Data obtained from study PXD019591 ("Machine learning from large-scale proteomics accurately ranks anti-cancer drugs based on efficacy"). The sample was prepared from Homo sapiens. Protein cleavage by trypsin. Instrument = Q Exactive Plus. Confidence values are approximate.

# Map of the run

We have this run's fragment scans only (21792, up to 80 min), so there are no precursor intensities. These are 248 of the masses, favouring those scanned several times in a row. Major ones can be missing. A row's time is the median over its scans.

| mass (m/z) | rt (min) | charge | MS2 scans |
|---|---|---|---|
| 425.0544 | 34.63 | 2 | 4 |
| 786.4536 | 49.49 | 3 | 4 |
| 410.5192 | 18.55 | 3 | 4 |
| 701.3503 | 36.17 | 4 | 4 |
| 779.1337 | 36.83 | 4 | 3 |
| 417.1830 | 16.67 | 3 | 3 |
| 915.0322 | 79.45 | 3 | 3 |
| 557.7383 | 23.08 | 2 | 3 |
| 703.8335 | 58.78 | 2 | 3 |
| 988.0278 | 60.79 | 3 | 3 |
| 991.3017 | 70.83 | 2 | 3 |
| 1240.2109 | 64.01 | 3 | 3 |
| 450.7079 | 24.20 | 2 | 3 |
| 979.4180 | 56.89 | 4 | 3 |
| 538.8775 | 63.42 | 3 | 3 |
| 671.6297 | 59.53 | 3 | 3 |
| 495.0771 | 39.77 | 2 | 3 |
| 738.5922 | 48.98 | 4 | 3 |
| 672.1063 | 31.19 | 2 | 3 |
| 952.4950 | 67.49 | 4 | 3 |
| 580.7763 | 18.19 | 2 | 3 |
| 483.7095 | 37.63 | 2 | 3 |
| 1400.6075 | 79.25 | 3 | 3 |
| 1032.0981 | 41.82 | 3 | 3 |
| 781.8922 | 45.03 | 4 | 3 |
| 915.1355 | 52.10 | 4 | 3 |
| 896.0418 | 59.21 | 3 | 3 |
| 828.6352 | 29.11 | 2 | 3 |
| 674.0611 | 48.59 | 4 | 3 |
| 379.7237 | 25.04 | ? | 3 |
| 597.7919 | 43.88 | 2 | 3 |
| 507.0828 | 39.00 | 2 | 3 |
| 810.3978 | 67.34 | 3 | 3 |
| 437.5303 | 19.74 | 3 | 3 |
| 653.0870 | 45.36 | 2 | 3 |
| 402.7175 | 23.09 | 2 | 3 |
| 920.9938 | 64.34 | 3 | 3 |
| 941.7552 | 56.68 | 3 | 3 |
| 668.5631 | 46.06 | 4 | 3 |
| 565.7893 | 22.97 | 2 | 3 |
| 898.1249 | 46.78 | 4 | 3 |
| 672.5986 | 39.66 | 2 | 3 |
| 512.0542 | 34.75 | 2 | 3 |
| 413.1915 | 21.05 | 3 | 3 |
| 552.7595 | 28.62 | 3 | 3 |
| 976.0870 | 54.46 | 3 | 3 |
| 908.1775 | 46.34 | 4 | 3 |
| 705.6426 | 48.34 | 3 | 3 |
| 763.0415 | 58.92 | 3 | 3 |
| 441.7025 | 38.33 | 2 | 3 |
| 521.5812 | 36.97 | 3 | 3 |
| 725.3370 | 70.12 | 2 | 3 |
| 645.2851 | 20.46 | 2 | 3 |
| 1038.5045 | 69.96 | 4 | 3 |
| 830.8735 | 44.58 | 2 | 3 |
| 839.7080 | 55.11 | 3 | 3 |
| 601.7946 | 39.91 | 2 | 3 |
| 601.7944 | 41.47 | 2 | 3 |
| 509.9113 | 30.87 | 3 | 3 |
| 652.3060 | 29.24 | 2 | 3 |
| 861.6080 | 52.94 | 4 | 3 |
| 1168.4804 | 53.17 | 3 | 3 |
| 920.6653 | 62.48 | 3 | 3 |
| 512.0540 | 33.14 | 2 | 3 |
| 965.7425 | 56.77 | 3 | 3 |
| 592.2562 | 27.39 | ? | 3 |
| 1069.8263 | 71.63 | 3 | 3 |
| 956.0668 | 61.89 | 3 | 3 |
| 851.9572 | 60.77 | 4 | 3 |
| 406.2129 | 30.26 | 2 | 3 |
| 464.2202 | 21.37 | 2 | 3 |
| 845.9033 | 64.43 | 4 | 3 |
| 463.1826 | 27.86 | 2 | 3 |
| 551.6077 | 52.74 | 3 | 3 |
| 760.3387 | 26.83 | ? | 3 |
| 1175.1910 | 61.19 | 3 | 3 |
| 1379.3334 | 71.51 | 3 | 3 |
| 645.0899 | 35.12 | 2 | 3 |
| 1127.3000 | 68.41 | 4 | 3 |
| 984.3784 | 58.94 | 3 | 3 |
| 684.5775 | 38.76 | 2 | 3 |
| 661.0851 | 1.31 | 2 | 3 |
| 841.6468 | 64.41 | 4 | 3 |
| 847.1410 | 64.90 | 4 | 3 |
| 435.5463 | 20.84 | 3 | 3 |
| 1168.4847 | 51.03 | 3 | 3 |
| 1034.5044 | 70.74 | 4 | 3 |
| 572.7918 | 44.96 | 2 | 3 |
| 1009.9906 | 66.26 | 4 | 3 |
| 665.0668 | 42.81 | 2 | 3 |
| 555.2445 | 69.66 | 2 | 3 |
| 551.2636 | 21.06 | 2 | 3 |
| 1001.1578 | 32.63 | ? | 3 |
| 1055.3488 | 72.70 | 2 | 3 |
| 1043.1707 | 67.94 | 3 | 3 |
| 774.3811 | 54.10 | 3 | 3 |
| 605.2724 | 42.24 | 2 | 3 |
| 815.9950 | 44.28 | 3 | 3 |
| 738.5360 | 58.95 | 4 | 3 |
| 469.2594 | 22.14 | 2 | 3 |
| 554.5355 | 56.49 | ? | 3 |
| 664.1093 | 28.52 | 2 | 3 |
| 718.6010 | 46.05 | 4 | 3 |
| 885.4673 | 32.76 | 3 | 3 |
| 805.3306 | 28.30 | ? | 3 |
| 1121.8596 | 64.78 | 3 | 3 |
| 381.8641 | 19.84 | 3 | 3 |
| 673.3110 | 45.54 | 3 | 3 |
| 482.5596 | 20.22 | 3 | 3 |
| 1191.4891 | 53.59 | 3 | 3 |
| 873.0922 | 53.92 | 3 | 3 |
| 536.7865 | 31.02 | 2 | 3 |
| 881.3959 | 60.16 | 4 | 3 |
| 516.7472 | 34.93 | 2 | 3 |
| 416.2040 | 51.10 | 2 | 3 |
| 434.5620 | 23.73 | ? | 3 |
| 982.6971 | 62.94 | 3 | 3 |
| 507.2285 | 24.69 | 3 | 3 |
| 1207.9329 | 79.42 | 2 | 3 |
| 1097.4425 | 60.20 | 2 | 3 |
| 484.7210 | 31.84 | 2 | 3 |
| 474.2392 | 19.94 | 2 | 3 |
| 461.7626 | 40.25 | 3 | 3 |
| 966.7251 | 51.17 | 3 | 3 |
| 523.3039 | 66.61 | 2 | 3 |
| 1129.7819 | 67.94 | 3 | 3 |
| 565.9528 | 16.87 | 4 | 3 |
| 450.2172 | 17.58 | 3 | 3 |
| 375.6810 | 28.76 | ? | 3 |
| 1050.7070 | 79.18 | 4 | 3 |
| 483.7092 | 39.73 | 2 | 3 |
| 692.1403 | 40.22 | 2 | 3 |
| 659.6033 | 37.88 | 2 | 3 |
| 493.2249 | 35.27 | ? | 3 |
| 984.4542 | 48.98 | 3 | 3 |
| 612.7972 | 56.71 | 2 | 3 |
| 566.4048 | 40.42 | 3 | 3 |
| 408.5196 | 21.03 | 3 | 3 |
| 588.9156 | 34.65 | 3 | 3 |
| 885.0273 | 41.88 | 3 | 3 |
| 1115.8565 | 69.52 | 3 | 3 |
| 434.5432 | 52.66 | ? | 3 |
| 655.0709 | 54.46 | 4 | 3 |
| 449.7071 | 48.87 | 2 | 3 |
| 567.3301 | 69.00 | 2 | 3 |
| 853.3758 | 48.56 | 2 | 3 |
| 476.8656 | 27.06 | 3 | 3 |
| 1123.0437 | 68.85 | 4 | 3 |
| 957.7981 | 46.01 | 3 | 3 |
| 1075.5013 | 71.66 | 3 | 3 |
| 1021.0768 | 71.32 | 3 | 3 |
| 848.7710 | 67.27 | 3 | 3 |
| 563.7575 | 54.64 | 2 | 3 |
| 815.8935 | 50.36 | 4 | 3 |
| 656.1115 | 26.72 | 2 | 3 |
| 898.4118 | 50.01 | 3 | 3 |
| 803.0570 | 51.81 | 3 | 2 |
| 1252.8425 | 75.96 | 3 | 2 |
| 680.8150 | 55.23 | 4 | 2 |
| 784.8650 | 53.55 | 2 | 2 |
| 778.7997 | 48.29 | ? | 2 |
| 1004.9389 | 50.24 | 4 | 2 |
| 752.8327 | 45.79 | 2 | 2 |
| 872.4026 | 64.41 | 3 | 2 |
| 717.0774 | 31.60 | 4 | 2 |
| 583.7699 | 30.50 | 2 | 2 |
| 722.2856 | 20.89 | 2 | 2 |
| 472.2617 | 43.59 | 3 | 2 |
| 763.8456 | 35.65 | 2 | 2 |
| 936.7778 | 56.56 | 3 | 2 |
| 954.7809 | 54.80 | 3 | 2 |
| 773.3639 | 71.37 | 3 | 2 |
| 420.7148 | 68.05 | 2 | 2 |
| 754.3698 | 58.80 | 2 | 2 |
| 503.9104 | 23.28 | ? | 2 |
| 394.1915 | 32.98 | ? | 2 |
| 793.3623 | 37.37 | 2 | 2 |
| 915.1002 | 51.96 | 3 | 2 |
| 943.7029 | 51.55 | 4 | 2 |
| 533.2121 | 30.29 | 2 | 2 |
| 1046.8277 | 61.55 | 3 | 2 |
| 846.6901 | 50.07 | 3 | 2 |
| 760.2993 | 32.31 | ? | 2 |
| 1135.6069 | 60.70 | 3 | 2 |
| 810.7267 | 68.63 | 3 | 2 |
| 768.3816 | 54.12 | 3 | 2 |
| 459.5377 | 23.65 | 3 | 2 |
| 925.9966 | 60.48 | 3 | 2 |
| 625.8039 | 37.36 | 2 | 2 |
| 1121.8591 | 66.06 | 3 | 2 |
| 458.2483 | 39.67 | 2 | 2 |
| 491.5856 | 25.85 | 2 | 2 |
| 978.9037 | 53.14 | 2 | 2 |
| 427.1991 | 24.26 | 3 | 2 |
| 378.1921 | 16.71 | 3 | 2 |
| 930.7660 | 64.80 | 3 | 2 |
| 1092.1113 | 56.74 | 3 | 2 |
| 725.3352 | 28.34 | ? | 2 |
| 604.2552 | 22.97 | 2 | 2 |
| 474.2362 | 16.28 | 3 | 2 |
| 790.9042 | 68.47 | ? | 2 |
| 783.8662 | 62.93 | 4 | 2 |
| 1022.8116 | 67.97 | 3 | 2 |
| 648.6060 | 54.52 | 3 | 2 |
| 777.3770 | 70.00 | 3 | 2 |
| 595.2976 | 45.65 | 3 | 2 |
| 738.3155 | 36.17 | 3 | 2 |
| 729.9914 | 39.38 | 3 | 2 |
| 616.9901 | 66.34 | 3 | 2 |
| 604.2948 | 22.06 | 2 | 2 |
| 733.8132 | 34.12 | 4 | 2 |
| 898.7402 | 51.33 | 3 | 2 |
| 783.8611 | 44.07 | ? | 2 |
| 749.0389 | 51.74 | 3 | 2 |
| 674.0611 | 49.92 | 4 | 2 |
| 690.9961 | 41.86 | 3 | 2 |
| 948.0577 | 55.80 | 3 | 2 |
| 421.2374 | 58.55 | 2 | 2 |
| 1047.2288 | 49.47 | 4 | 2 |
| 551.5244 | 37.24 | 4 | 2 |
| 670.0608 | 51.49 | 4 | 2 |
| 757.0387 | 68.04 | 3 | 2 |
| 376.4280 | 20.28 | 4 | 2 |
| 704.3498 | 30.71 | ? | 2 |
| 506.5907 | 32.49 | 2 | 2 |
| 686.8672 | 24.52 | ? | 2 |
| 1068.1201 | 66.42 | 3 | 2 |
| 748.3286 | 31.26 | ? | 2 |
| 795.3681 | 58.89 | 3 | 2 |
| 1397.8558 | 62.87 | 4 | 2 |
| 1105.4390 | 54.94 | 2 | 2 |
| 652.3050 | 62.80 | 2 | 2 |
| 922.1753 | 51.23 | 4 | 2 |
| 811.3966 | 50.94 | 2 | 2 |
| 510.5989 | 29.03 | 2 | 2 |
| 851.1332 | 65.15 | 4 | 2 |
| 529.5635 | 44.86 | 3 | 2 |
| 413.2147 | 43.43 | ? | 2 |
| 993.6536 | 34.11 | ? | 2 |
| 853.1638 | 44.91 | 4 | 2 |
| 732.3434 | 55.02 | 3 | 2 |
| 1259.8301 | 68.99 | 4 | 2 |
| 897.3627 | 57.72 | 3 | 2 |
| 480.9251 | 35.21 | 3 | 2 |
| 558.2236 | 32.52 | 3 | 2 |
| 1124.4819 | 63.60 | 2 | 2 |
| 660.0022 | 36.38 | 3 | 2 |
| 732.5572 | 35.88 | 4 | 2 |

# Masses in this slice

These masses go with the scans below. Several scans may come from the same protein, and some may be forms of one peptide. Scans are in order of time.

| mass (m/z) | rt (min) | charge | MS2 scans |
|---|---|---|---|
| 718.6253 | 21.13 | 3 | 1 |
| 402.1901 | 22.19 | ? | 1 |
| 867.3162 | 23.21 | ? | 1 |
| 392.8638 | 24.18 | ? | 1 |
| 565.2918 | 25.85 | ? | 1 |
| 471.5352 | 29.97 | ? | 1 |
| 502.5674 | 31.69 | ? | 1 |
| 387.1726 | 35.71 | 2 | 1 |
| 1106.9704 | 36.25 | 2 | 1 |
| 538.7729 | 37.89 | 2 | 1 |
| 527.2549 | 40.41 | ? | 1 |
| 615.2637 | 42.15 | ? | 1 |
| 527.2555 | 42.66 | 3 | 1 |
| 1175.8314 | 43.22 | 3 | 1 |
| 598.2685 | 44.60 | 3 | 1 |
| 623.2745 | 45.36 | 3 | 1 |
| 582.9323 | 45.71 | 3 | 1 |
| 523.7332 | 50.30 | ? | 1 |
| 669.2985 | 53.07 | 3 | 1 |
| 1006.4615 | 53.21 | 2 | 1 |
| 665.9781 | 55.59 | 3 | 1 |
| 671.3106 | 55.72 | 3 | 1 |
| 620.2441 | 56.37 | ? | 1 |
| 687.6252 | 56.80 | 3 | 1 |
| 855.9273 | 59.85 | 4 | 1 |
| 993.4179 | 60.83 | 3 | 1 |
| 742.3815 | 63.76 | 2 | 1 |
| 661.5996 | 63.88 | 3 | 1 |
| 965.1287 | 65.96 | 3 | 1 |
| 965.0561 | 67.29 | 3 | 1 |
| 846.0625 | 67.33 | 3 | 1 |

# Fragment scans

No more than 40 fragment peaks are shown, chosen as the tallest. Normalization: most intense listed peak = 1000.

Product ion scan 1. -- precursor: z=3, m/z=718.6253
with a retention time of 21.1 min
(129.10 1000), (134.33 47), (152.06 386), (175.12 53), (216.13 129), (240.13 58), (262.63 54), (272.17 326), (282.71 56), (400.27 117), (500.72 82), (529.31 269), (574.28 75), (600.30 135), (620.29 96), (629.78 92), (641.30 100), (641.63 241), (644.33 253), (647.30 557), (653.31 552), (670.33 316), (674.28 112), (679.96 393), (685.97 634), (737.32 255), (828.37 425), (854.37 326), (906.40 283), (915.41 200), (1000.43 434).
Best match: KSS(+79.97)SISEEKGDS(+79.97)DDEKPR (confidence 50%); alternatively KSSS(+79.97)ISEEKGDS(+79.97)DDEKPR (confidence 35%); alternatively KS(+79.97)SSISEEKGDS(+79.97)DDEKPR (confidence 10%)
Positional isomers that this scan does not fully resolve.
Peak assignments for the first candidate:
175.12 → y1
216.13 → b2
272.17 → y2
400.27 → y3
500.72 → y9-H3PO4(2+)
529.31 → y4
644.33 → y5
685.97 → precursor-H3PO4(3+)
737.32 → y13-H3PO4(2+)
828.37 → y7-H3PO4
1000.43 → y9-H3PO4

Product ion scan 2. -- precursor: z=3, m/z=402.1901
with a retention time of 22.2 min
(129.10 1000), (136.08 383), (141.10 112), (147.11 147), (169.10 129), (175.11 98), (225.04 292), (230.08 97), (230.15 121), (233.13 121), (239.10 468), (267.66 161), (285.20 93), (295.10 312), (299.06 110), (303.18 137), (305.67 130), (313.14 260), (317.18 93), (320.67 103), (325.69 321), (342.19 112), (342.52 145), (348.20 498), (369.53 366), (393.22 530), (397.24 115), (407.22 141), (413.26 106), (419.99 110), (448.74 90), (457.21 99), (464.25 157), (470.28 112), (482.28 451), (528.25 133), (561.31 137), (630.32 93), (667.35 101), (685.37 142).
Best match: RKQS(+79.97)PAYM(+15.99)K (confidence 99%)
Peak assignments:
129.10 → y1-H2O
136.08 → imm. Y
147.11 → y1
230.15 → y2-CH4SO
285.20 → b2
325.69 → b6-H3PO4(2+)
369.53 → precursor-H3PO4(3+)
407.22 → b7-H3PO4(2+)
413.26 → b3
457.21 → y3
464.25 → y4-CH4SO
482.28 → b4-H3PO4
528.25 → y4

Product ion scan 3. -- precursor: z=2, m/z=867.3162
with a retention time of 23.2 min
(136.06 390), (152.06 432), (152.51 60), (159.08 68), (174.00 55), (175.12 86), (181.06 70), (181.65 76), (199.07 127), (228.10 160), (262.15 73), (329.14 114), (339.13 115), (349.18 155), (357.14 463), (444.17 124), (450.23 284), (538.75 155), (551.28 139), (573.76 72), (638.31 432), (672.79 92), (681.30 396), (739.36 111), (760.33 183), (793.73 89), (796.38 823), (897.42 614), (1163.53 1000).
Best match: TGS(+79.97)ESS(+79.97)QTGTSTTSSR (confidence 70%); alternatively TGSES(+79.97)S(+79.97)QTGTSTTSSR (confidence 15%); alternatively TGS(+79.97)ES(+79.97)SQTGTSTTSSR (confidence 5%)
Positional isomers that this scan does not fully resolve.
Peak assignments for the first candidate:
159.08 → b2
175.12 → y1
228.10 → b3-H3PO4
262.15 → y2
349.18 → y3
357.14 → b4-H3PO4
444.17 → b5-H3PO4
450.23 → y4
551.28 → y5
638.31 → y6
739.36 → y7
796.38 → y8
897.42 → y9

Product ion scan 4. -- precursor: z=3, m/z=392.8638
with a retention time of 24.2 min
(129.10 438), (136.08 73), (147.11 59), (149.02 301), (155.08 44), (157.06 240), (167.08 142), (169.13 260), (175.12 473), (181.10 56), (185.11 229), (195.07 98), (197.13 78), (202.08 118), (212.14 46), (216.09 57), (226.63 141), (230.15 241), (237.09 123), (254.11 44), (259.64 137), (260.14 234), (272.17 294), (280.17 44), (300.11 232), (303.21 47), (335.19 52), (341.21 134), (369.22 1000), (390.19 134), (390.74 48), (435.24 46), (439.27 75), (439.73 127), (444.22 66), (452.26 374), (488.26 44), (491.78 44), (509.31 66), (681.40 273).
Best match: NSPVTKT(+79.97)PPR (confidence 98%)
Peak assignments:
169.13 → internal PV-CO
175.12 → y1
185.11 → y3(2+)
197.13 → internal PV
202.08 → b2
212.14 → internal TK-H2O
226.63 → y4-H3PO4(2+)
230.15 → internal TK
272.17 → y2
341.21 → y6-H3PO4(2+)
369.22 → y3
390.19 → y6(2+)
390.74 → y7-H3PO4(2+)
439.27 → y8-H3PO4(2+)
439.73 → y7(2+)
452.26 → y4-H3PO4
488.26 → y8(2+)
681.40 → y6-H3PO4

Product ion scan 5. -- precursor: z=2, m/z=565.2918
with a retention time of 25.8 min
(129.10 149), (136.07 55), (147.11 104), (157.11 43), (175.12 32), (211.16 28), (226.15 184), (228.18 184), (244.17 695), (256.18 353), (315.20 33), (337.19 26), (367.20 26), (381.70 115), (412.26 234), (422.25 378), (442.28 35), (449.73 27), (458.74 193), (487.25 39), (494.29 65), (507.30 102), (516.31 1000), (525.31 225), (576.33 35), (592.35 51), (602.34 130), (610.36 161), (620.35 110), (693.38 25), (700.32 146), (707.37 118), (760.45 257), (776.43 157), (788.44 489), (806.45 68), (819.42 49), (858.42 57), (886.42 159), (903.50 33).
Best match: RVPS(+79.97)PTPAPK (confidence 99%)
Peak assignments:
129.10 → y1-H2O
147.11 → y1
226.15 → y2-H2O
228.18 → a2
244.17 → y2
256.18 → b2
315.20 → y3
367.20 → internal PTPA
412.26 → y4
422.25 → b4-H3PO4
516.31 → precursor-H3PO4(2+)
592.35 → y6-H2O
610.36 → y6
620.35 → b6-H3PO4
700.32 → b6-H2O
776.43 → y8-H3PO4
788.44 → b8-H3PO4
858.42 → a8
886.42 → b8

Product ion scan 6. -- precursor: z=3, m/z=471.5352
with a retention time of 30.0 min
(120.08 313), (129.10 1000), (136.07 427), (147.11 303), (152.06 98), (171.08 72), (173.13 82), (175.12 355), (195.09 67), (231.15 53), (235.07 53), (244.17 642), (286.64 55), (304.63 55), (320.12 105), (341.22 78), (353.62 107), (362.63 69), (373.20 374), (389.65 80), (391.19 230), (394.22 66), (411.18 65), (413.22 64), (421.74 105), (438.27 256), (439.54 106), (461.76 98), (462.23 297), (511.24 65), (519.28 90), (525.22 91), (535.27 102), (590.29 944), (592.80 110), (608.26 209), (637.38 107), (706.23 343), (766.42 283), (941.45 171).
Best match: HGS(+79.97)FNTVQASER (confidence 95%); alternatively HGSFNT(+79.97)VQASER (confidence 5%)
Positional isomers that this scan does not fully resolve.
Peak assignments for the first candidate:
120.08 → imm. F
175.12 → y1
195.09 → b2
286.64 → y5-H2O(2+)
353.62 → b6-H2O(2+)
362.63 → b6(2+)
391.19 → y3
411.18 → b4-H3PO4
462.23 → y4
525.22 → b5-H3PO4
590.29 → y5
706.23 → b6-H2O

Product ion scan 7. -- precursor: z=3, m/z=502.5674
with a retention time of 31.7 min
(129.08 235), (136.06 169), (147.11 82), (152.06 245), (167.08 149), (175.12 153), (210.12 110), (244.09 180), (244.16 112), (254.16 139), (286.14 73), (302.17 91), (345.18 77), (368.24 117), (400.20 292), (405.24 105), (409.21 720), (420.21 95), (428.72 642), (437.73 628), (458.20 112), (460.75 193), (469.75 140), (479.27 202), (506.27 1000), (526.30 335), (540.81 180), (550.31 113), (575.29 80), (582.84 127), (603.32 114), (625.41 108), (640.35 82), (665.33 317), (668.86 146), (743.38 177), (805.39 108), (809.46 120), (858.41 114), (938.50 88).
Best match: RPPQADAS(+79.97)PPYAR (confidence 99%)
Peak assignments:
175.12 → y1
254.16 → b2
302.17 → y5(2+)
479.27 → b4
506.27 → y4
550.31 → b5
603.32 → y5
665.33 → b6
743.38 → y7-H3PO4
805.39 → b8-H3PO4
858.41 → y8-H3PO4

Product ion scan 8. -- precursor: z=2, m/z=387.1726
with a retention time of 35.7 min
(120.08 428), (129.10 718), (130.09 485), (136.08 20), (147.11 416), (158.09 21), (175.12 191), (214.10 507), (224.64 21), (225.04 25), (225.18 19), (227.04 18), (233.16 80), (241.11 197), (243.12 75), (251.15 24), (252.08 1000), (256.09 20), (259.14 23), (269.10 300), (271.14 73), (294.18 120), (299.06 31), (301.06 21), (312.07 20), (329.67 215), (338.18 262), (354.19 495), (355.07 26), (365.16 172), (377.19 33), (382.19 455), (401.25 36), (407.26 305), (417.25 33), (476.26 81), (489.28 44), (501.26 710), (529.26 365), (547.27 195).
Best match: none found

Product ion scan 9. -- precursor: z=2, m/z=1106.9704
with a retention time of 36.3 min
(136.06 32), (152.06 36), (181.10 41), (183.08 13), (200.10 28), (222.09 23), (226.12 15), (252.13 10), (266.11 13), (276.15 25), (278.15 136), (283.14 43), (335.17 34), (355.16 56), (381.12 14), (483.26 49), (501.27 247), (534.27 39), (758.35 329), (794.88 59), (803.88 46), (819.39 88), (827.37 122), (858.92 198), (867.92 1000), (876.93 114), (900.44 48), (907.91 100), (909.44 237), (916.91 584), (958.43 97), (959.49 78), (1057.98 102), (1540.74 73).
Best match: AQT(+79.97)PPGPSLSGSKS(+79.97)PC(+57.02)PQEK (confidence 85%)
Peak assignments:
183.08 → b2-NH3
200.10 → b2
226.12 → internal PQ
252.13 → internal PPG
276.15 → y2
283.14 → b3-H3PO4
355.16 → internal PQE
381.12 → b3
483.26 → y4-H2O
501.27 → y4
534.27 → b6-H3PO4
758.35 → y6
819.39 → y16-H3PO4(2+)
827.37 → y7-H3PO4
867.92 → y17-H3PO4(2+)
907.91 → y17-H2O(2+)
916.91 → y17(2+)
958.43 → y18-H3PO4(2+)
1057.98 → precursor-H3PO4(2+)
1540.74 → y15-H3PO4

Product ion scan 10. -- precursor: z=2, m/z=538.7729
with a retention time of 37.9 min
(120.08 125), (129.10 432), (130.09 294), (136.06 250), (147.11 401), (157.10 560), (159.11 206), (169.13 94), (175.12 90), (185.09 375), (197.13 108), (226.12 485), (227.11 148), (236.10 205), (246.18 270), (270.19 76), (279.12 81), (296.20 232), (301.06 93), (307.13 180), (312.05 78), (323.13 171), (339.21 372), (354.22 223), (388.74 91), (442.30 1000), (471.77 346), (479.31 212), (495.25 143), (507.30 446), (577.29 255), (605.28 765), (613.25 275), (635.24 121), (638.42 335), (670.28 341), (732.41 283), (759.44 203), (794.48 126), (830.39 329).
Best match: SPSS(+79.97)PVPVVK (confidence 95%)
Peak assignments:
129.10 → y1-H2O
130.09 → y1-NH3
147.11 → y1
157.10 → a2
185.09 → b2
246.18 → y2
296.20 → internal VPV
354.22 → y7-H3PO4(2+)
442.30 → y4
495.25 → y9(2+)
635.24 → b6
638.42 → y6
794.48 → y8-H3PO4

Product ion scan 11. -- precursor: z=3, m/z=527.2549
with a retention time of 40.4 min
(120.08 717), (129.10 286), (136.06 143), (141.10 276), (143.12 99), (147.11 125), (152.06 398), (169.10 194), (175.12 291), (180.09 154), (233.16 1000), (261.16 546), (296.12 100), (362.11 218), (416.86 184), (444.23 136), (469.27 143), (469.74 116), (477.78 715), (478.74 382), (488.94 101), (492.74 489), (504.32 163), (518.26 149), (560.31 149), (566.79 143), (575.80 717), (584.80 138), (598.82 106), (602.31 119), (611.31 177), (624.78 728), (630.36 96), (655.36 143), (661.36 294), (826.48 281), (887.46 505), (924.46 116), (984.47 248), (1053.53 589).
Best match: LFAPPS(+79.97)PETGEAKR (confidence 99%)
Peak assignments:
120.08 → imm. F
141.10 → internal AP-CO
169.10 → internal AP
175.12 → y1
233.16 → a2
261.16 → b2
362.11 → internal PPS(+79.97)
416.86 → y11(3+)
444.23 → y8(2+)
478.74 → y9-H3PO4(2+)
560.31 → y5
575.80 → y11-H3PO4(2+)
611.31 → y12-H3PO4(2+)
624.78 → y11(2+)
661.36 → y6
887.46 → y8
1053.53 → y10-H3PO4

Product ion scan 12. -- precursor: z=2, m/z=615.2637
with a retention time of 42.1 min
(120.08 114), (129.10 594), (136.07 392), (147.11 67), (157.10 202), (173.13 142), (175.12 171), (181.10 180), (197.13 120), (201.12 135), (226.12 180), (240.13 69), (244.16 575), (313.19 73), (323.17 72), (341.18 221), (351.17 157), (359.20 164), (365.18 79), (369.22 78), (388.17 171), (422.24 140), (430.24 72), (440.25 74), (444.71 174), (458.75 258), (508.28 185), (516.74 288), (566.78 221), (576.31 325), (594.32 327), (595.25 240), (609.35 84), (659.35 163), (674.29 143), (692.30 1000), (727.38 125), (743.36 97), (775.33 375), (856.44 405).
Best match: VGSLT(+79.97)PPSS(+79.97)PK (confidence 95%); alternatively VGSLT(+79.97)PPS(+79.97)SPK (confidence 5%)
Positional isomers that this scan does not fully resolve.
Peak assignments for the first candidate:
129.10 → a2
147.11 → y1
157.10 → b2
173.13 → internal SL-CO
201.12 → internal SL
226.12 → b3-H2O
313.19 → y3-H3PO4
388.17 → y7-H3PO4(2+)
440.25 → b5-H3PO4
444.71 → y8-H3PO4(2+)
516.74 → y10-H3PO4(2+)
594.32 → y6-H3PO4
595.25 → y5
674.29 → y6-H2O
692.30 → y6
775.33 → y7-H3PO4

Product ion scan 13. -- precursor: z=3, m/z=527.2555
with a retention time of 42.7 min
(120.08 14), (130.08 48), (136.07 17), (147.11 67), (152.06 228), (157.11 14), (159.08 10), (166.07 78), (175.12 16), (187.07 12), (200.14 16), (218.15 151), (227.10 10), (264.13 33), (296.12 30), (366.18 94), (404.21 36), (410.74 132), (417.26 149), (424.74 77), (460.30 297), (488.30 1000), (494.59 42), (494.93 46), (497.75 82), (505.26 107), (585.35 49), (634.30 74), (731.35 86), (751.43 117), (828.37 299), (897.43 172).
Best match: RLFAPPS(+79.97)PETGEAK (confidence 99%)
Peak assignments:
120.08 → imm. F
130.08 → y1-NH3
147.11 → y1
159.08 → internal TG
187.07 → internal GE
200.14 → y2-H2O
218.15 → y2
227.10 → internal PE
366.18 → y7(2+)
404.21 → y4
417.26 → b3
424.74 → b8-H3PO4(2+)
460.30 → a4
488.30 → b4
494.59 → precursor-H3PO4(3+)
494.93 → precursor-H3PO4(3+) iso1
497.75 → y10-H3PO4(2+)
505.26 → y5
585.35 → b5
634.30 → y6
731.35 → y7
751.43 → b7-H3PO4
897.43 → y9-H3PO4

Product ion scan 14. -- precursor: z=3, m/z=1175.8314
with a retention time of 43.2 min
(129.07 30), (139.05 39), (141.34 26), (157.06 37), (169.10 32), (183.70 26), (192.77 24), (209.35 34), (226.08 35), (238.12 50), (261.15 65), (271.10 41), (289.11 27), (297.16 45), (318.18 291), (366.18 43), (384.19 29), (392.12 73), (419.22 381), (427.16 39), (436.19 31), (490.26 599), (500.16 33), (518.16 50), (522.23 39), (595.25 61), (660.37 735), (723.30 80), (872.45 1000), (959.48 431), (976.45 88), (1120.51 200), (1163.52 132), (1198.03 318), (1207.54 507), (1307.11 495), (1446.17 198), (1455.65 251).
Best match: GGSSC(+57.02)S(+79.97)PAQSLSSGSGSGGGGGHQEAELSPDGIATGGGK (confidence 70%); alternatively GGSSC(+57.02)SPAQS(+79.97)LSSGSGSGGGGGHQEAELSPDGIATGGGK (confidence 5%); alternatively GGSS(+79.97)C(+57.02)SPAQSLSSGSGSGGGGGHQEAELSPDGIATGGGK (confidence 5%)
Positional isomers that this scan does not fully resolve.
Peak assignments for the first candidate:
169.10 → internal PA
261.15 → y3
271.10 → b4-H2O
289.11 → b4
297.16 → internal PAQ
318.18 → y4
384.19 → internal PAQS
392.12 → internal GSSC(+57.02)
419.22 → y5
490.26 → y6
660.37 → y8
872.45 → y10
959.48 → y11
976.45 → y22(2+)
1120.51 → y26(2+)
1207.54 → y28(2+)

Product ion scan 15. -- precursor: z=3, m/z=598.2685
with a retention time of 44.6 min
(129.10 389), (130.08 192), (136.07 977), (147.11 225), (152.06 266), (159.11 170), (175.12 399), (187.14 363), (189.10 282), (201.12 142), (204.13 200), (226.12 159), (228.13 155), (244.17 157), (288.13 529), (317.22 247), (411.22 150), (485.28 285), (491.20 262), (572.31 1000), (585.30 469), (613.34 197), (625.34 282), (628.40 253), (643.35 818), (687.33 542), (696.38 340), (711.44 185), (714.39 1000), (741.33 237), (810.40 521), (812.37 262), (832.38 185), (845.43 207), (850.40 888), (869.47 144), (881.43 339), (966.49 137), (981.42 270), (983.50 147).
Best match: NKLESDYMAASS(+79.97)QLR (confidence 60%); alternatively NKLESDYMAAS(+79.97)SQLR (confidence 35%)
Positional isomers that this scan does not fully resolve.
Peak assignments for the first candidate:
136.07 → imm. Y
175.12 → y1
226.12 → b2-NH3
485.28 → b4
572.31 → b5
643.35 → y6-H3PO4
687.33 → b6
714.39 → y7-H3PO4
741.33 → y6
812.37 → y7
832.38 → b7-H2O
845.43 → y8-H3PO4
850.40 → b7
981.42 → b8

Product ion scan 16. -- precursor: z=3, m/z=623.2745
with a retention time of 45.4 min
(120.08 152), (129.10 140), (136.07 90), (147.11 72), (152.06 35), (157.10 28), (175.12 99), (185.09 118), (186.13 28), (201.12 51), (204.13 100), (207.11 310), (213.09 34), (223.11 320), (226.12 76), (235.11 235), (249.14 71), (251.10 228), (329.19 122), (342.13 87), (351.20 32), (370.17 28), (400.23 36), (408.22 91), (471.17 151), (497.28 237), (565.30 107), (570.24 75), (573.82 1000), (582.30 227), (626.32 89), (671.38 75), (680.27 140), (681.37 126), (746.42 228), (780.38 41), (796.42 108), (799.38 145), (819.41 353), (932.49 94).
Best match: SYIPDEEVSS(+79.97)PSPPQR (confidence 55%); alternatively SYIPDEEVS(+79.97)SPSPPQR (confidence 25%)
Positional isomers that this scan does not fully resolve.
Peak assignments for the first candidate:
175.12 → y1
223.11 → a2
249.14 → y4(2+)
251.10 → b2
400.23 → y3
497.28 → y4
681.37 → y6

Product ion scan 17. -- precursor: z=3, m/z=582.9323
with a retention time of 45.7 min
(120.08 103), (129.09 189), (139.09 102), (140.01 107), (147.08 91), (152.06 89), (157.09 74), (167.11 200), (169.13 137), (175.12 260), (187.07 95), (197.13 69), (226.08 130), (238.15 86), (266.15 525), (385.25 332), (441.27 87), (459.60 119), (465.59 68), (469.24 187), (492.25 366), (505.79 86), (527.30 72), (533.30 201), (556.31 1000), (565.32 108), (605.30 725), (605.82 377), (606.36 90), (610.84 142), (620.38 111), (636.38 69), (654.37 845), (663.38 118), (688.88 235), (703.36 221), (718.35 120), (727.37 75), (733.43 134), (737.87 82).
Best match: SSS(+79.97)PVTELASRS(+79.97)PIR (confidence 75%); alternatively SSS(+79.97)PVTELAS(+79.97)RSPIR (confidence 15%)
Positional isomers that this scan does not fully resolve.
Peak assignments for the first candidate:
147.08 → a2
169.13 → internal PV-CO
175.12 → y1
197.13 → internal PV
385.25 → y3
441.27 → y8-H3PO4(2+)
469.24 → y12(3+)
505.79 → y9-H3PO4(2+)
556.31 → y10-H3PO4(2+)
605.30 → y10(2+)
654.37 → y12-H3PO4(2+)
703.36 → y12(2+)
737.87 → y13-H3PO4(2+)

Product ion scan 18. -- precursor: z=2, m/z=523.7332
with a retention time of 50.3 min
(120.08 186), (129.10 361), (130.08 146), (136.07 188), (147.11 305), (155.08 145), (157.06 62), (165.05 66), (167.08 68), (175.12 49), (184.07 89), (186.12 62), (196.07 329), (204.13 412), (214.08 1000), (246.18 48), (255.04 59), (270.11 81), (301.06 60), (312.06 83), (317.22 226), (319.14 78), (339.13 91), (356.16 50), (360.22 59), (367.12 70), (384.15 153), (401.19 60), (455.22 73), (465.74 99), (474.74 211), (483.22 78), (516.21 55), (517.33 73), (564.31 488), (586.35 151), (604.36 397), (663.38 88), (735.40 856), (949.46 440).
Best match: SS(+79.97)GMSSLLGK (confidence 70%); alternatively S(+79.97)SGMSSLLGK (confidence 30%)
Positional isomers that this scan does not fully resolve.
Peak assignments for the first candidate:
129.10 → y1-H2O
130.08 → y1-NH3
147.11 → y1
157.06 → b2-H3PO4
186.12 → y2-H2O
204.13 → y2
214.08 → b3-H3PO4
255.04 → b2
312.06 → b3
317.22 → y3
474.74 → precursor-H3PO4(2+)
517.33 → y5
586.35 → y6-H2O
604.36 → y6
735.40 → y7

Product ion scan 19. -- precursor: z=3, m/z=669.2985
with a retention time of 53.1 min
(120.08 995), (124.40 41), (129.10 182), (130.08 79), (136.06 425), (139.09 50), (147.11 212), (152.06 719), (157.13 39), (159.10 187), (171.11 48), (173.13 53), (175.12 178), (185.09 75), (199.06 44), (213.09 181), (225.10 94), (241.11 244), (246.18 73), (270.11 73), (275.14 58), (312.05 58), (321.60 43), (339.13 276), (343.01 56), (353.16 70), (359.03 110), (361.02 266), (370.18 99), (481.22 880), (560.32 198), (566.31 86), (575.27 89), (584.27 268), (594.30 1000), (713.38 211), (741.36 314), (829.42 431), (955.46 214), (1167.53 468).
Best match: HSQQLFPDGS(+79.97)PGDQWVK (confidence 99%)
Peak assignments:
120.08 → imm. F
129.10 → y1-H2O
130.08 → y1-NH3
147.11 → y1
185.09 → internal PD-CO
213.09 → internal PD
225.10 → b2
241.11 → b4(2+)
246.18 → y2
270.11 → internal PDG
353.16 → b3
481.22 → b4
560.32 → y4
584.27 → y11-H3PO4(2+)
594.30 → b5
741.36 → b6
829.42 → y7
955.46 → y9-H3PO4
1167.53 → y11-H3PO4

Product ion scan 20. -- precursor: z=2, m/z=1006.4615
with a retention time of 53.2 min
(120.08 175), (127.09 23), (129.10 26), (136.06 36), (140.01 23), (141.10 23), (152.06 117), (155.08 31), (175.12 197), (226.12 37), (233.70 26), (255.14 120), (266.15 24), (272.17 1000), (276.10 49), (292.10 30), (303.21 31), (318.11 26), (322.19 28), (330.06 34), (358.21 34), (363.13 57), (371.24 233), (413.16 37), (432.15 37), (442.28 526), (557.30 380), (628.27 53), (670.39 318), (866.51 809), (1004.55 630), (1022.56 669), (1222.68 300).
Best match: AGM(+15.99)SSNQSISS(+79.97)PVLDAVPR (confidence 90%); alternatively AGM(+15.99)SSNQSIS(+79.97)SPVLDAVPR (confidence 10%)
Positional isomers that this scan does not fully resolve.
Peak assignments for the first candidate:
175.12 → y1
255.14 → y2-NH3
272.17 → y2
276.10 → b3
292.10 → internal GM(+15.99)S
363.13 → b4
371.24 → y3
432.15 → b5-H2O
442.28 → y4
557.30 → y5
628.27 → b7-CH4SO
670.39 → y6
866.51 → y8
1022.56 → y10-H3PO4
1222.68 → y12-H3PO4

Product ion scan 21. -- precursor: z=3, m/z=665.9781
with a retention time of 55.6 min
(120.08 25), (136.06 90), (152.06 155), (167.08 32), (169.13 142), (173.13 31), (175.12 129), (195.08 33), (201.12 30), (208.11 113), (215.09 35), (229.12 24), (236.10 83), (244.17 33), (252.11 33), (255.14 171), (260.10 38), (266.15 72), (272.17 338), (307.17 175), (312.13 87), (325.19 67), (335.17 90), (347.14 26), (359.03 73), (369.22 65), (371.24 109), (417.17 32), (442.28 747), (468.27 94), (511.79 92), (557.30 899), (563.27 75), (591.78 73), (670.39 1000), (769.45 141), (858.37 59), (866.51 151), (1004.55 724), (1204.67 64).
Relative to scan 20, this peptide measures about 16.00 Da lighter. The peaks in common include scan 20's y1, y2, y3, y4, y5, y6 and y8. Shifted by that mass: scan 20's b3 to 260.10, b4 to 347.14.
Best match: AGMSSNQSISS(+79.97)PVLDAVPR (confidence 95%)
Peak assignments:
173.13 → internal SI-CO
175.12 → y1
201.12 → internal SI
229.12 → internal LD
255.14 → y2-NH3
260.10 → b3
272.17 → y2
347.14 → b4
371.24 → y3
417.17 → internal SSNQ
442.28 → y4
468.27 → y9-H3PO4(2+)
511.79 → y10-H3PO4(2+)
557.30 → y5
670.39 → y6
858.37 → b9-H2O
866.51 → y8

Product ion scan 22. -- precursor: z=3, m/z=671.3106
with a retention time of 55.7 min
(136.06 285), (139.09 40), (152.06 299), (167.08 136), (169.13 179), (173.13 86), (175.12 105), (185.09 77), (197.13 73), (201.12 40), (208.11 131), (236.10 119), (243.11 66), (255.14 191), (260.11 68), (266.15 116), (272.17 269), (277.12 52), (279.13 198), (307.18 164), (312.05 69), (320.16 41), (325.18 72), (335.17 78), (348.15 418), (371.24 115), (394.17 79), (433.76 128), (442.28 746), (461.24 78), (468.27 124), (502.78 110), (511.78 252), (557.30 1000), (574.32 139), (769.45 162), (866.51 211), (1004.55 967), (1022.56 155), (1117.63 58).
The same neutral mass as scan 20, at another charge, but 3 min later. The peaks in common include that scan's y1, y2, y3, y4, y5 and y8.
Best match: AGM(+15.99)SSNQSISS(+79.97)PVLDAVPR (confidence 95%)
Peak assignments:
169.13 → internal PV-CO
173.13 → internal SI-CO
175.12 → y1
197.13 → internal PV
201.12 → internal SI
243.11 → internal NQ
255.14 → y2-NH3
272.17 → y2
371.24 → y3
433.76 → y8(2+)
442.28 → y4
468.27 → y9-H3PO4(2+)
511.78 → y10-H3PO4(2+)
557.30 → y5
769.45 → y7
866.51 → y8
1022.56 → y10-H3PO4

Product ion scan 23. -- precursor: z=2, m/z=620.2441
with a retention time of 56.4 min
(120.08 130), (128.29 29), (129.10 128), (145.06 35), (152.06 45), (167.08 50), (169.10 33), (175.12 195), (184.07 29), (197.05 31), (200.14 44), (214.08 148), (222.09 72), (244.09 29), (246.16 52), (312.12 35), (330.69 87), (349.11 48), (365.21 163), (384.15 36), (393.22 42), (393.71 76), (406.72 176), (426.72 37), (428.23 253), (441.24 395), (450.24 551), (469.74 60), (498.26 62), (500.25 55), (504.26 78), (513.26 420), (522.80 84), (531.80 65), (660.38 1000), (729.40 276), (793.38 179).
Best match: SGS(+79.97)TS(+79.97)PLGFAR (confidence 80%); alternatively S(+79.97)GSTS(+79.97)PLGFAR (confidence 10%)
Positional isomers that this scan does not fully resolve.
Peak assignments for the first candidate:
120.08 → imm. F
145.06 → b2
175.12 → y1
214.08 → b3-H3PO4
246.16 → y2
330.69 → y6(2+)
365.21 → y7-H3PO4(2+)
393.22 → y3
450.24 → y4
660.38 → y6
729.40 → y7-H3PO4

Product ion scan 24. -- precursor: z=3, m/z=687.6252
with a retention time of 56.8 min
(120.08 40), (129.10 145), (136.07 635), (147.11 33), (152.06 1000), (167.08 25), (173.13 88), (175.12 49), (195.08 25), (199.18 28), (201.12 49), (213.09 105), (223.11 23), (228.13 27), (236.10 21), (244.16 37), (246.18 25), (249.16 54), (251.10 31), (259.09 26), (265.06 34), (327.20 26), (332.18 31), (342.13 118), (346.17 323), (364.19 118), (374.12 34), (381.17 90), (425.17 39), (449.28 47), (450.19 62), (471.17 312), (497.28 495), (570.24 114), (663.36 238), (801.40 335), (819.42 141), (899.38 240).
Best match: ISYIPDEEVSS(+79.97)PS(+79.97)PPQR (confidence 50%); alternatively ISYIPDEEVS(+79.97)SPS(+79.97)PPQR (confidence 40%)
Positional isomers that this scan does not fully resolve.
Peak assignments for the first candidate:
173.13 → a2
175.12 → y1
201.12 → b2
213.09 → internal PD
223.11 → internal SY-CO
251.10 → internal SY
259.09 → internal EE
265.06 → internal S(+79.97)P
332.18 → y6-H3PO4(2+)
342.13 → internal PDE
346.17 → b3-H2O
364.19 → b3
374.12 → internal DEE
381.17 → y6(2+)
471.17 → internal PDEE
497.28 → y4
570.24 → internal PDEEV
663.36 → y6-H3PO4

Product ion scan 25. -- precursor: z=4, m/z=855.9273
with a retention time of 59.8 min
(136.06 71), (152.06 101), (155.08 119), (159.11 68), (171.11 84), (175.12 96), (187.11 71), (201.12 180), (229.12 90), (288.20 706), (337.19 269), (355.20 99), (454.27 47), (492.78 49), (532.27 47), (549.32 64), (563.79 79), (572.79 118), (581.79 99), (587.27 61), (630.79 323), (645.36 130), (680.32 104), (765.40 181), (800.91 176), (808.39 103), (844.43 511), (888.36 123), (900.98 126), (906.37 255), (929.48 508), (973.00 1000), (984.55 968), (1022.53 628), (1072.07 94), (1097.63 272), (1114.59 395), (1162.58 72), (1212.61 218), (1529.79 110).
Best match: EVS(+79.97)SRPSTPGLSVVSGISATSEDIPNKIEDLR (confidence 25%); alternatively EVSS(+79.97)RPSTPGLSVVSGISATSEDIPNKIEDLR (confidence 25%); alternatively EVSSRPST(+79.97)PGLSVVSGISATSEDIPNKIEDLR (confidence 20%); alternatively EVSSRPS(+79.97)TPGLSVVSGISATSEDIPNKIEDLR (confidence 15%)
Positional isomers that this scan does not fully resolve.
Peak assignments for the first candidate:
155.08 → internal PG
159.11 → internal SV-CO
171.11 → internal GL
175.12 → y1
187.11 → internal SV
201.12 → a2
229.12 → b2
288.20 → y2
355.20 → internal PGLS
492.78 → y8(2+)
532.27 → y4
549.32 → y9(2+)
587.27 → b11-H2O(2+)
630.79 → b12-H2O(2+)
645.36 → y5
680.32 → b13-H2O(2+)
765.40 → y13(2+)
800.91 → y14(2+)
844.43 → y15(2+)
900.98 → y16(2+)
906.37 → b8-H2O
929.48 → y17(2+)
973.00 → y18(2+)
984.55 → y8
1022.53 → y19(2+)
1072.07 → y20(2+)
1097.63 → y9
1529.79 → y13

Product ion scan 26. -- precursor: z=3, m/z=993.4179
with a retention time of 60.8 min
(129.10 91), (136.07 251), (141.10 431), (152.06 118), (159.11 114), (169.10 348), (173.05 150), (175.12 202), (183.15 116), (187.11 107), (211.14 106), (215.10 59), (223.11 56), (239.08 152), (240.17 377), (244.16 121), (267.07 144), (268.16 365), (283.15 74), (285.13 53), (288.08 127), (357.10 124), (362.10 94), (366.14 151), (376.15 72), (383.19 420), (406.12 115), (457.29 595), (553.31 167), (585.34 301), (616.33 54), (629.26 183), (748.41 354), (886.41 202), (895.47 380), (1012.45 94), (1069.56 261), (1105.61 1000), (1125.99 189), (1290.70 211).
Best match: S(+79.97)VVDMDLDDTDDGDDNAPLFYQPGKR (confidence 90%)
Peak assignments:
169.10 → b2-H3PO4
173.05 → internal DG
175.12 → y1
183.15 → internal PL-CO
187.11 → internal VD-CO
211.14 → internal PL
215.10 → internal VD
239.08 → a2
267.07 → b2
268.16 → b3-H3PO4
288.08 → internal DDG
362.10 → internal DMD
366.14 → b3
383.19 → b4-H3PO4
457.29 → y4
553.31 → y9(2+)
585.34 → y5
629.26 → b6-H3PO4
748.41 → y6
895.47 → y7
1012.45 → y18(2+)
1105.61 → y9
1290.70 → y11

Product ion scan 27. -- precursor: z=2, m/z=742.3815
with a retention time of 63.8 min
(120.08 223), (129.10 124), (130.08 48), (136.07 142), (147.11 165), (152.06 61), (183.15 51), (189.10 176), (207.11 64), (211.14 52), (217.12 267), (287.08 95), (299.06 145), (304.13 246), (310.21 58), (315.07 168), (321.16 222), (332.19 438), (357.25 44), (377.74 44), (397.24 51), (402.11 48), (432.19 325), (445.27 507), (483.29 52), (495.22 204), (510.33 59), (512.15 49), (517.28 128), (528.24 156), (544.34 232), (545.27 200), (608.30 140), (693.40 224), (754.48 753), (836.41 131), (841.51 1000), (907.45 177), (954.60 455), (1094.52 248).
Best match: S(+79.97)FSQLSPLVLGQK (confidence 90%); alternatively SFS(+79.97)QLSPLVLGQK (confidence 10%)
Positional isomers that this scan does not fully resolve.
Peak assignments for the first candidate:
120.08 → imm. F
129.10 → y1-H2O
130.08 → y1-NH3
147.11 → y1
183.15 → internal PL-CO
211.14 → internal PL
287.08 → a2
304.13 → b3-H3PO4
310.21 → internal PLV
315.07 → b2
332.19 → y3
377.74 → y7(2+)
397.24 → internal SPLV
402.11 → b3
432.19 → b4-H3PO4
445.27 → y4
512.15 → b4-H2O
544.34 → y5
545.27 → b5-H3PO4
754.48 → y7
841.51 → y8
954.60 → y9

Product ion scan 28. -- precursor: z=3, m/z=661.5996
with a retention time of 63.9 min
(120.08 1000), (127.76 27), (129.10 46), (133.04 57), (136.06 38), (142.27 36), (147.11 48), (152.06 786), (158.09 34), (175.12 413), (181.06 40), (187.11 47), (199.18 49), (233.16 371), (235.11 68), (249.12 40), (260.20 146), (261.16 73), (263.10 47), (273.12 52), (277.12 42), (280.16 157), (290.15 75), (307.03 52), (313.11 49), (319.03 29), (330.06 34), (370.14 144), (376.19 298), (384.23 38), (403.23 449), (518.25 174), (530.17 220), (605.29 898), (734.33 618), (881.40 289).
Best match: LFDVC(+57.02)GS(+79.97)QDFESDLDR (confidence 99%)
Peak assignments:
120.08 → imm. F
133.04 → imm. C(cam)
158.09 → y1-NH3
175.12 → y1
233.16 → a2
235.11 → internal FD-CO
249.12 → internal FE-CO
261.16 → b2
263.10 → internal FD
273.12 → y2-NH3
277.12 → internal FE
290.15 → y2
376.19 → b3
403.23 → y3
518.25 → y4
605.29 → y5
734.33 → y6
881.40 → y7

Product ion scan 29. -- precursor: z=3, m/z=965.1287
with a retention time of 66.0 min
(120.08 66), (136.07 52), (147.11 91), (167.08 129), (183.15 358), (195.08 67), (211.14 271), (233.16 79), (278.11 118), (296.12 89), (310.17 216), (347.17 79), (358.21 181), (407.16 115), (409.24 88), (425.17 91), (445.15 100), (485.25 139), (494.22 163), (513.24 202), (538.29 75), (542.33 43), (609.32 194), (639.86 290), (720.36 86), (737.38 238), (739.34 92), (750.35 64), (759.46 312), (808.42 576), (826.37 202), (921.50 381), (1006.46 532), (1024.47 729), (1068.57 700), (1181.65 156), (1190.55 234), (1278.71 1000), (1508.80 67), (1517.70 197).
Best match: unidentified

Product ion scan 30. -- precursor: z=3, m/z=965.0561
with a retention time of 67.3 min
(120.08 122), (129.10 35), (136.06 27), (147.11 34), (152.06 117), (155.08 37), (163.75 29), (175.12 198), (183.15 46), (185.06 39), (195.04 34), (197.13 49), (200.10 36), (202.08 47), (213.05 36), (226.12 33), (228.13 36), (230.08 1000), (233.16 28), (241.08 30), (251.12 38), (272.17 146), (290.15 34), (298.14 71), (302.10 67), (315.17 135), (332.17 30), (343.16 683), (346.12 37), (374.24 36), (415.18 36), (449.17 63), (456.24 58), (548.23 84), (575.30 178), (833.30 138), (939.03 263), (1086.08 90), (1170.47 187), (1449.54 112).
Best match: DNLLFGDEIIT(+79.97)N(+0.98)GFHSC(+57.02)ESDEEDR (confidence 85%)
Peak assignments:
120.08 → imm. F
175.12 → y1
202.08 → a2
213.05 → b2-NH3
228.13 → internal NL
230.08 → b2
290.15 → y2
302.10 → internal GDE
315.17 → a3
343.16 → b3
374.24 → internal LLF
415.18 → internal GDEI
449.17 → internal FGDE
456.24 → b4
548.23 → y4
833.30 → y14-H3PO4(2+)
1170.47 → y20-H3PO4(2+)

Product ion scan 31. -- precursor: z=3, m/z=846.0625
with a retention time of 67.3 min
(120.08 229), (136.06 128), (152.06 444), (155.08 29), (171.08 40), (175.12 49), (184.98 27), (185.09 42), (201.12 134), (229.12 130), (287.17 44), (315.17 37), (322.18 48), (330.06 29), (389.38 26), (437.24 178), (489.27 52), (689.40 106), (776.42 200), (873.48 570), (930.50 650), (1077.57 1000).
Best match: GSGLGS(+79.97)PTSSFNSTVFGPSSLNSLR (confidence 50%); alternatively GSGLGSPTSSFNS(+79.97)TVFGPSSLNSLR (confidence 10%); alternatively GSGLGSPTSS(+79.97)FNSTVFGPSSLNSLR (confidence 10%); alternatively GSGLGSPTS(+79.97)SFNSTVFGPSSLNSLR (confidence 10%)
Positional isomers that this scan does not fully resolve.
Peak assignments for the first candidate:
120.08 → imm. F
155.08 → internal GP
175.12 → y1
185.09 → internal PS
201.12 → internal TV
287.17 → a4
315.17 → b4
437.24 → y8(2+)
489.27 → y4
776.42 → y7
873.48 → y8
930.50 → y9
1077.57 → y10

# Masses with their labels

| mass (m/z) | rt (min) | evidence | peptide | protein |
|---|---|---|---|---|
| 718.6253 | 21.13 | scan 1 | KSS(+79.97)SISEEKGDS(+79.97)DDEKPR (site uncertain) | ACIN1 |
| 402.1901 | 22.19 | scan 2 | RKQS(+79.97)PAYM(+15.99)K | IKZF2 |
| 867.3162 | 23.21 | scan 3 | TGS(+79.97)ESS(+79.97)QTGTSTTSSR (site uncertain) | EIF4B |
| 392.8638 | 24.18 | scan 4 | NSPVTKT(+79.97)PPR | EIF4EBP1 |
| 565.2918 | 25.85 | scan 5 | RVPS(+79.97)PTPAPK | SRRM2 |
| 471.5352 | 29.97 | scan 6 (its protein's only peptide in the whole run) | HGS(+79.97)FNTVQASER (site uncertain) | E2F7 (rests on one peptide) |
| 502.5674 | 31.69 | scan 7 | RPPQADAS(+79.97)PPYAR | ZNF219 |
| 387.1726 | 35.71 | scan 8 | unknown | - |
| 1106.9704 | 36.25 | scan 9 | AQT(+79.97)PPGPSLSGSKS(+79.97)PC(+57.02)PQEK | SRRM2 |
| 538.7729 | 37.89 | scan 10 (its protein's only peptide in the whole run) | SPSS(+79.97)PVPVVK | CCDC66 (rests on one peptide) |
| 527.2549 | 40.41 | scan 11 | LFAPPS(+79.97)PETGEAKR | PRDM8 |
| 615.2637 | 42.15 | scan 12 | VGSLT(+79.97)PPSS(+79.97)PK (site uncertain) | AAK1 |
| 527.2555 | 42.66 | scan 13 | RLFAPPS(+79.97)PETGEAK | PRDM8 |
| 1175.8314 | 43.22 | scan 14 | GGSSC(+57.02)S(+79.97)PAQSLSSGSGSGGGGGHQEAELSPDGIATGGGK (site uncertain) | PRDM8 |
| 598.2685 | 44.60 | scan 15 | NKLESDYMAASS(+79.97)QLR (site uncertain) | SMC5 |
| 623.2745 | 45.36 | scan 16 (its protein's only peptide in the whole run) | SYIPDEEVSS(+79.97)PSPPQR (uncertain) | IGF2BP2, if the peptide is right (rests on one peptide) |
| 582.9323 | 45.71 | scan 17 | SSS(+79.97)PVTELASRS(+79.97)PIR (site uncertain) | SRRM2 |
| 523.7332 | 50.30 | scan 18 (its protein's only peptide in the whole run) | SS(+79.97)GMSSLLGK (site uncertain) | CFDP1 (rests on one peptide) |
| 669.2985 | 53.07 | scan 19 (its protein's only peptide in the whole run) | HSQQLFPDGS(+79.97)PGDQWVK | DCP2 (rests on one peptide) |
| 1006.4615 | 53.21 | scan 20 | AGM(+15.99)SSNQSISS(+79.97)PVLDAVPR (site uncertain) | SRRM2 |
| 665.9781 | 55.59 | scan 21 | AGMSSNQSISS(+79.97)PVLDAVPR | SRRM2 |
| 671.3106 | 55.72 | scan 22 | AGM(+15.99)SSNQSISS(+79.97)PVLDAVPR | SRRM2 |
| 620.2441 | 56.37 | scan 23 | SGS(+79.97)TS(+79.97)PLGFAR (site uncertain) | ULK1 |
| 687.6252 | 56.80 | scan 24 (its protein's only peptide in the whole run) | ISYIPDEEVSS(+79.97)PS(+79.97)PPQR (site uncertain) | IGF2BP2 (rests on one peptide) |
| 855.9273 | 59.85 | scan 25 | EVS(+79.97)SRPSTPGLSVVSGISATSEDIPNKIEDLR (site uncertain) | GAPVD1 |
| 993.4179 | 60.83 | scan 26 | S(+79.97)VVDMDLDDTDDGDDNAPLFYQPGKR | UBR5 |
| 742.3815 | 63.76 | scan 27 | S(+79.97)FSQLSPLVLGQK (site uncertain) | PRDM8 |
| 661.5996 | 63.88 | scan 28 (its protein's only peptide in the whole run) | LFDVC(+57.02)GS(+79.97)QDFESDLDR | RAD50 (rests on one peptide) |
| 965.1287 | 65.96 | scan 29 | unknown | - |
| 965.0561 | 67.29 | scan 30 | DNLLFGDEIIT(+79.97)N(+0.98)GFHSC(+57.02)ESDEEDR | SIRT1 |
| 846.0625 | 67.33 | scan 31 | GSGLGS(+79.97)PTSSFNSTVFGPSSLNSLR (uncertain) | FOXO3, if the peptide is right |

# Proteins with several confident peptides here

- Scans 5, 9, 17, 20, 21 and 22: 4 peptides of Serine/arginine repetitive matrix protein 2 (SRRM2, Q9UQ35). These scans cover residues 1001-1020, 1101-1115, 1394-1412 and 2578-2587 of its 2752 residues.
- Scans 11, 13, 14 and 27: 4 peptides of PR domain zinc finger protein 8 (PRDM8, Q9NQV8). These scans cover residues 273-311, 369-383 and 507-519 of its 689 residues.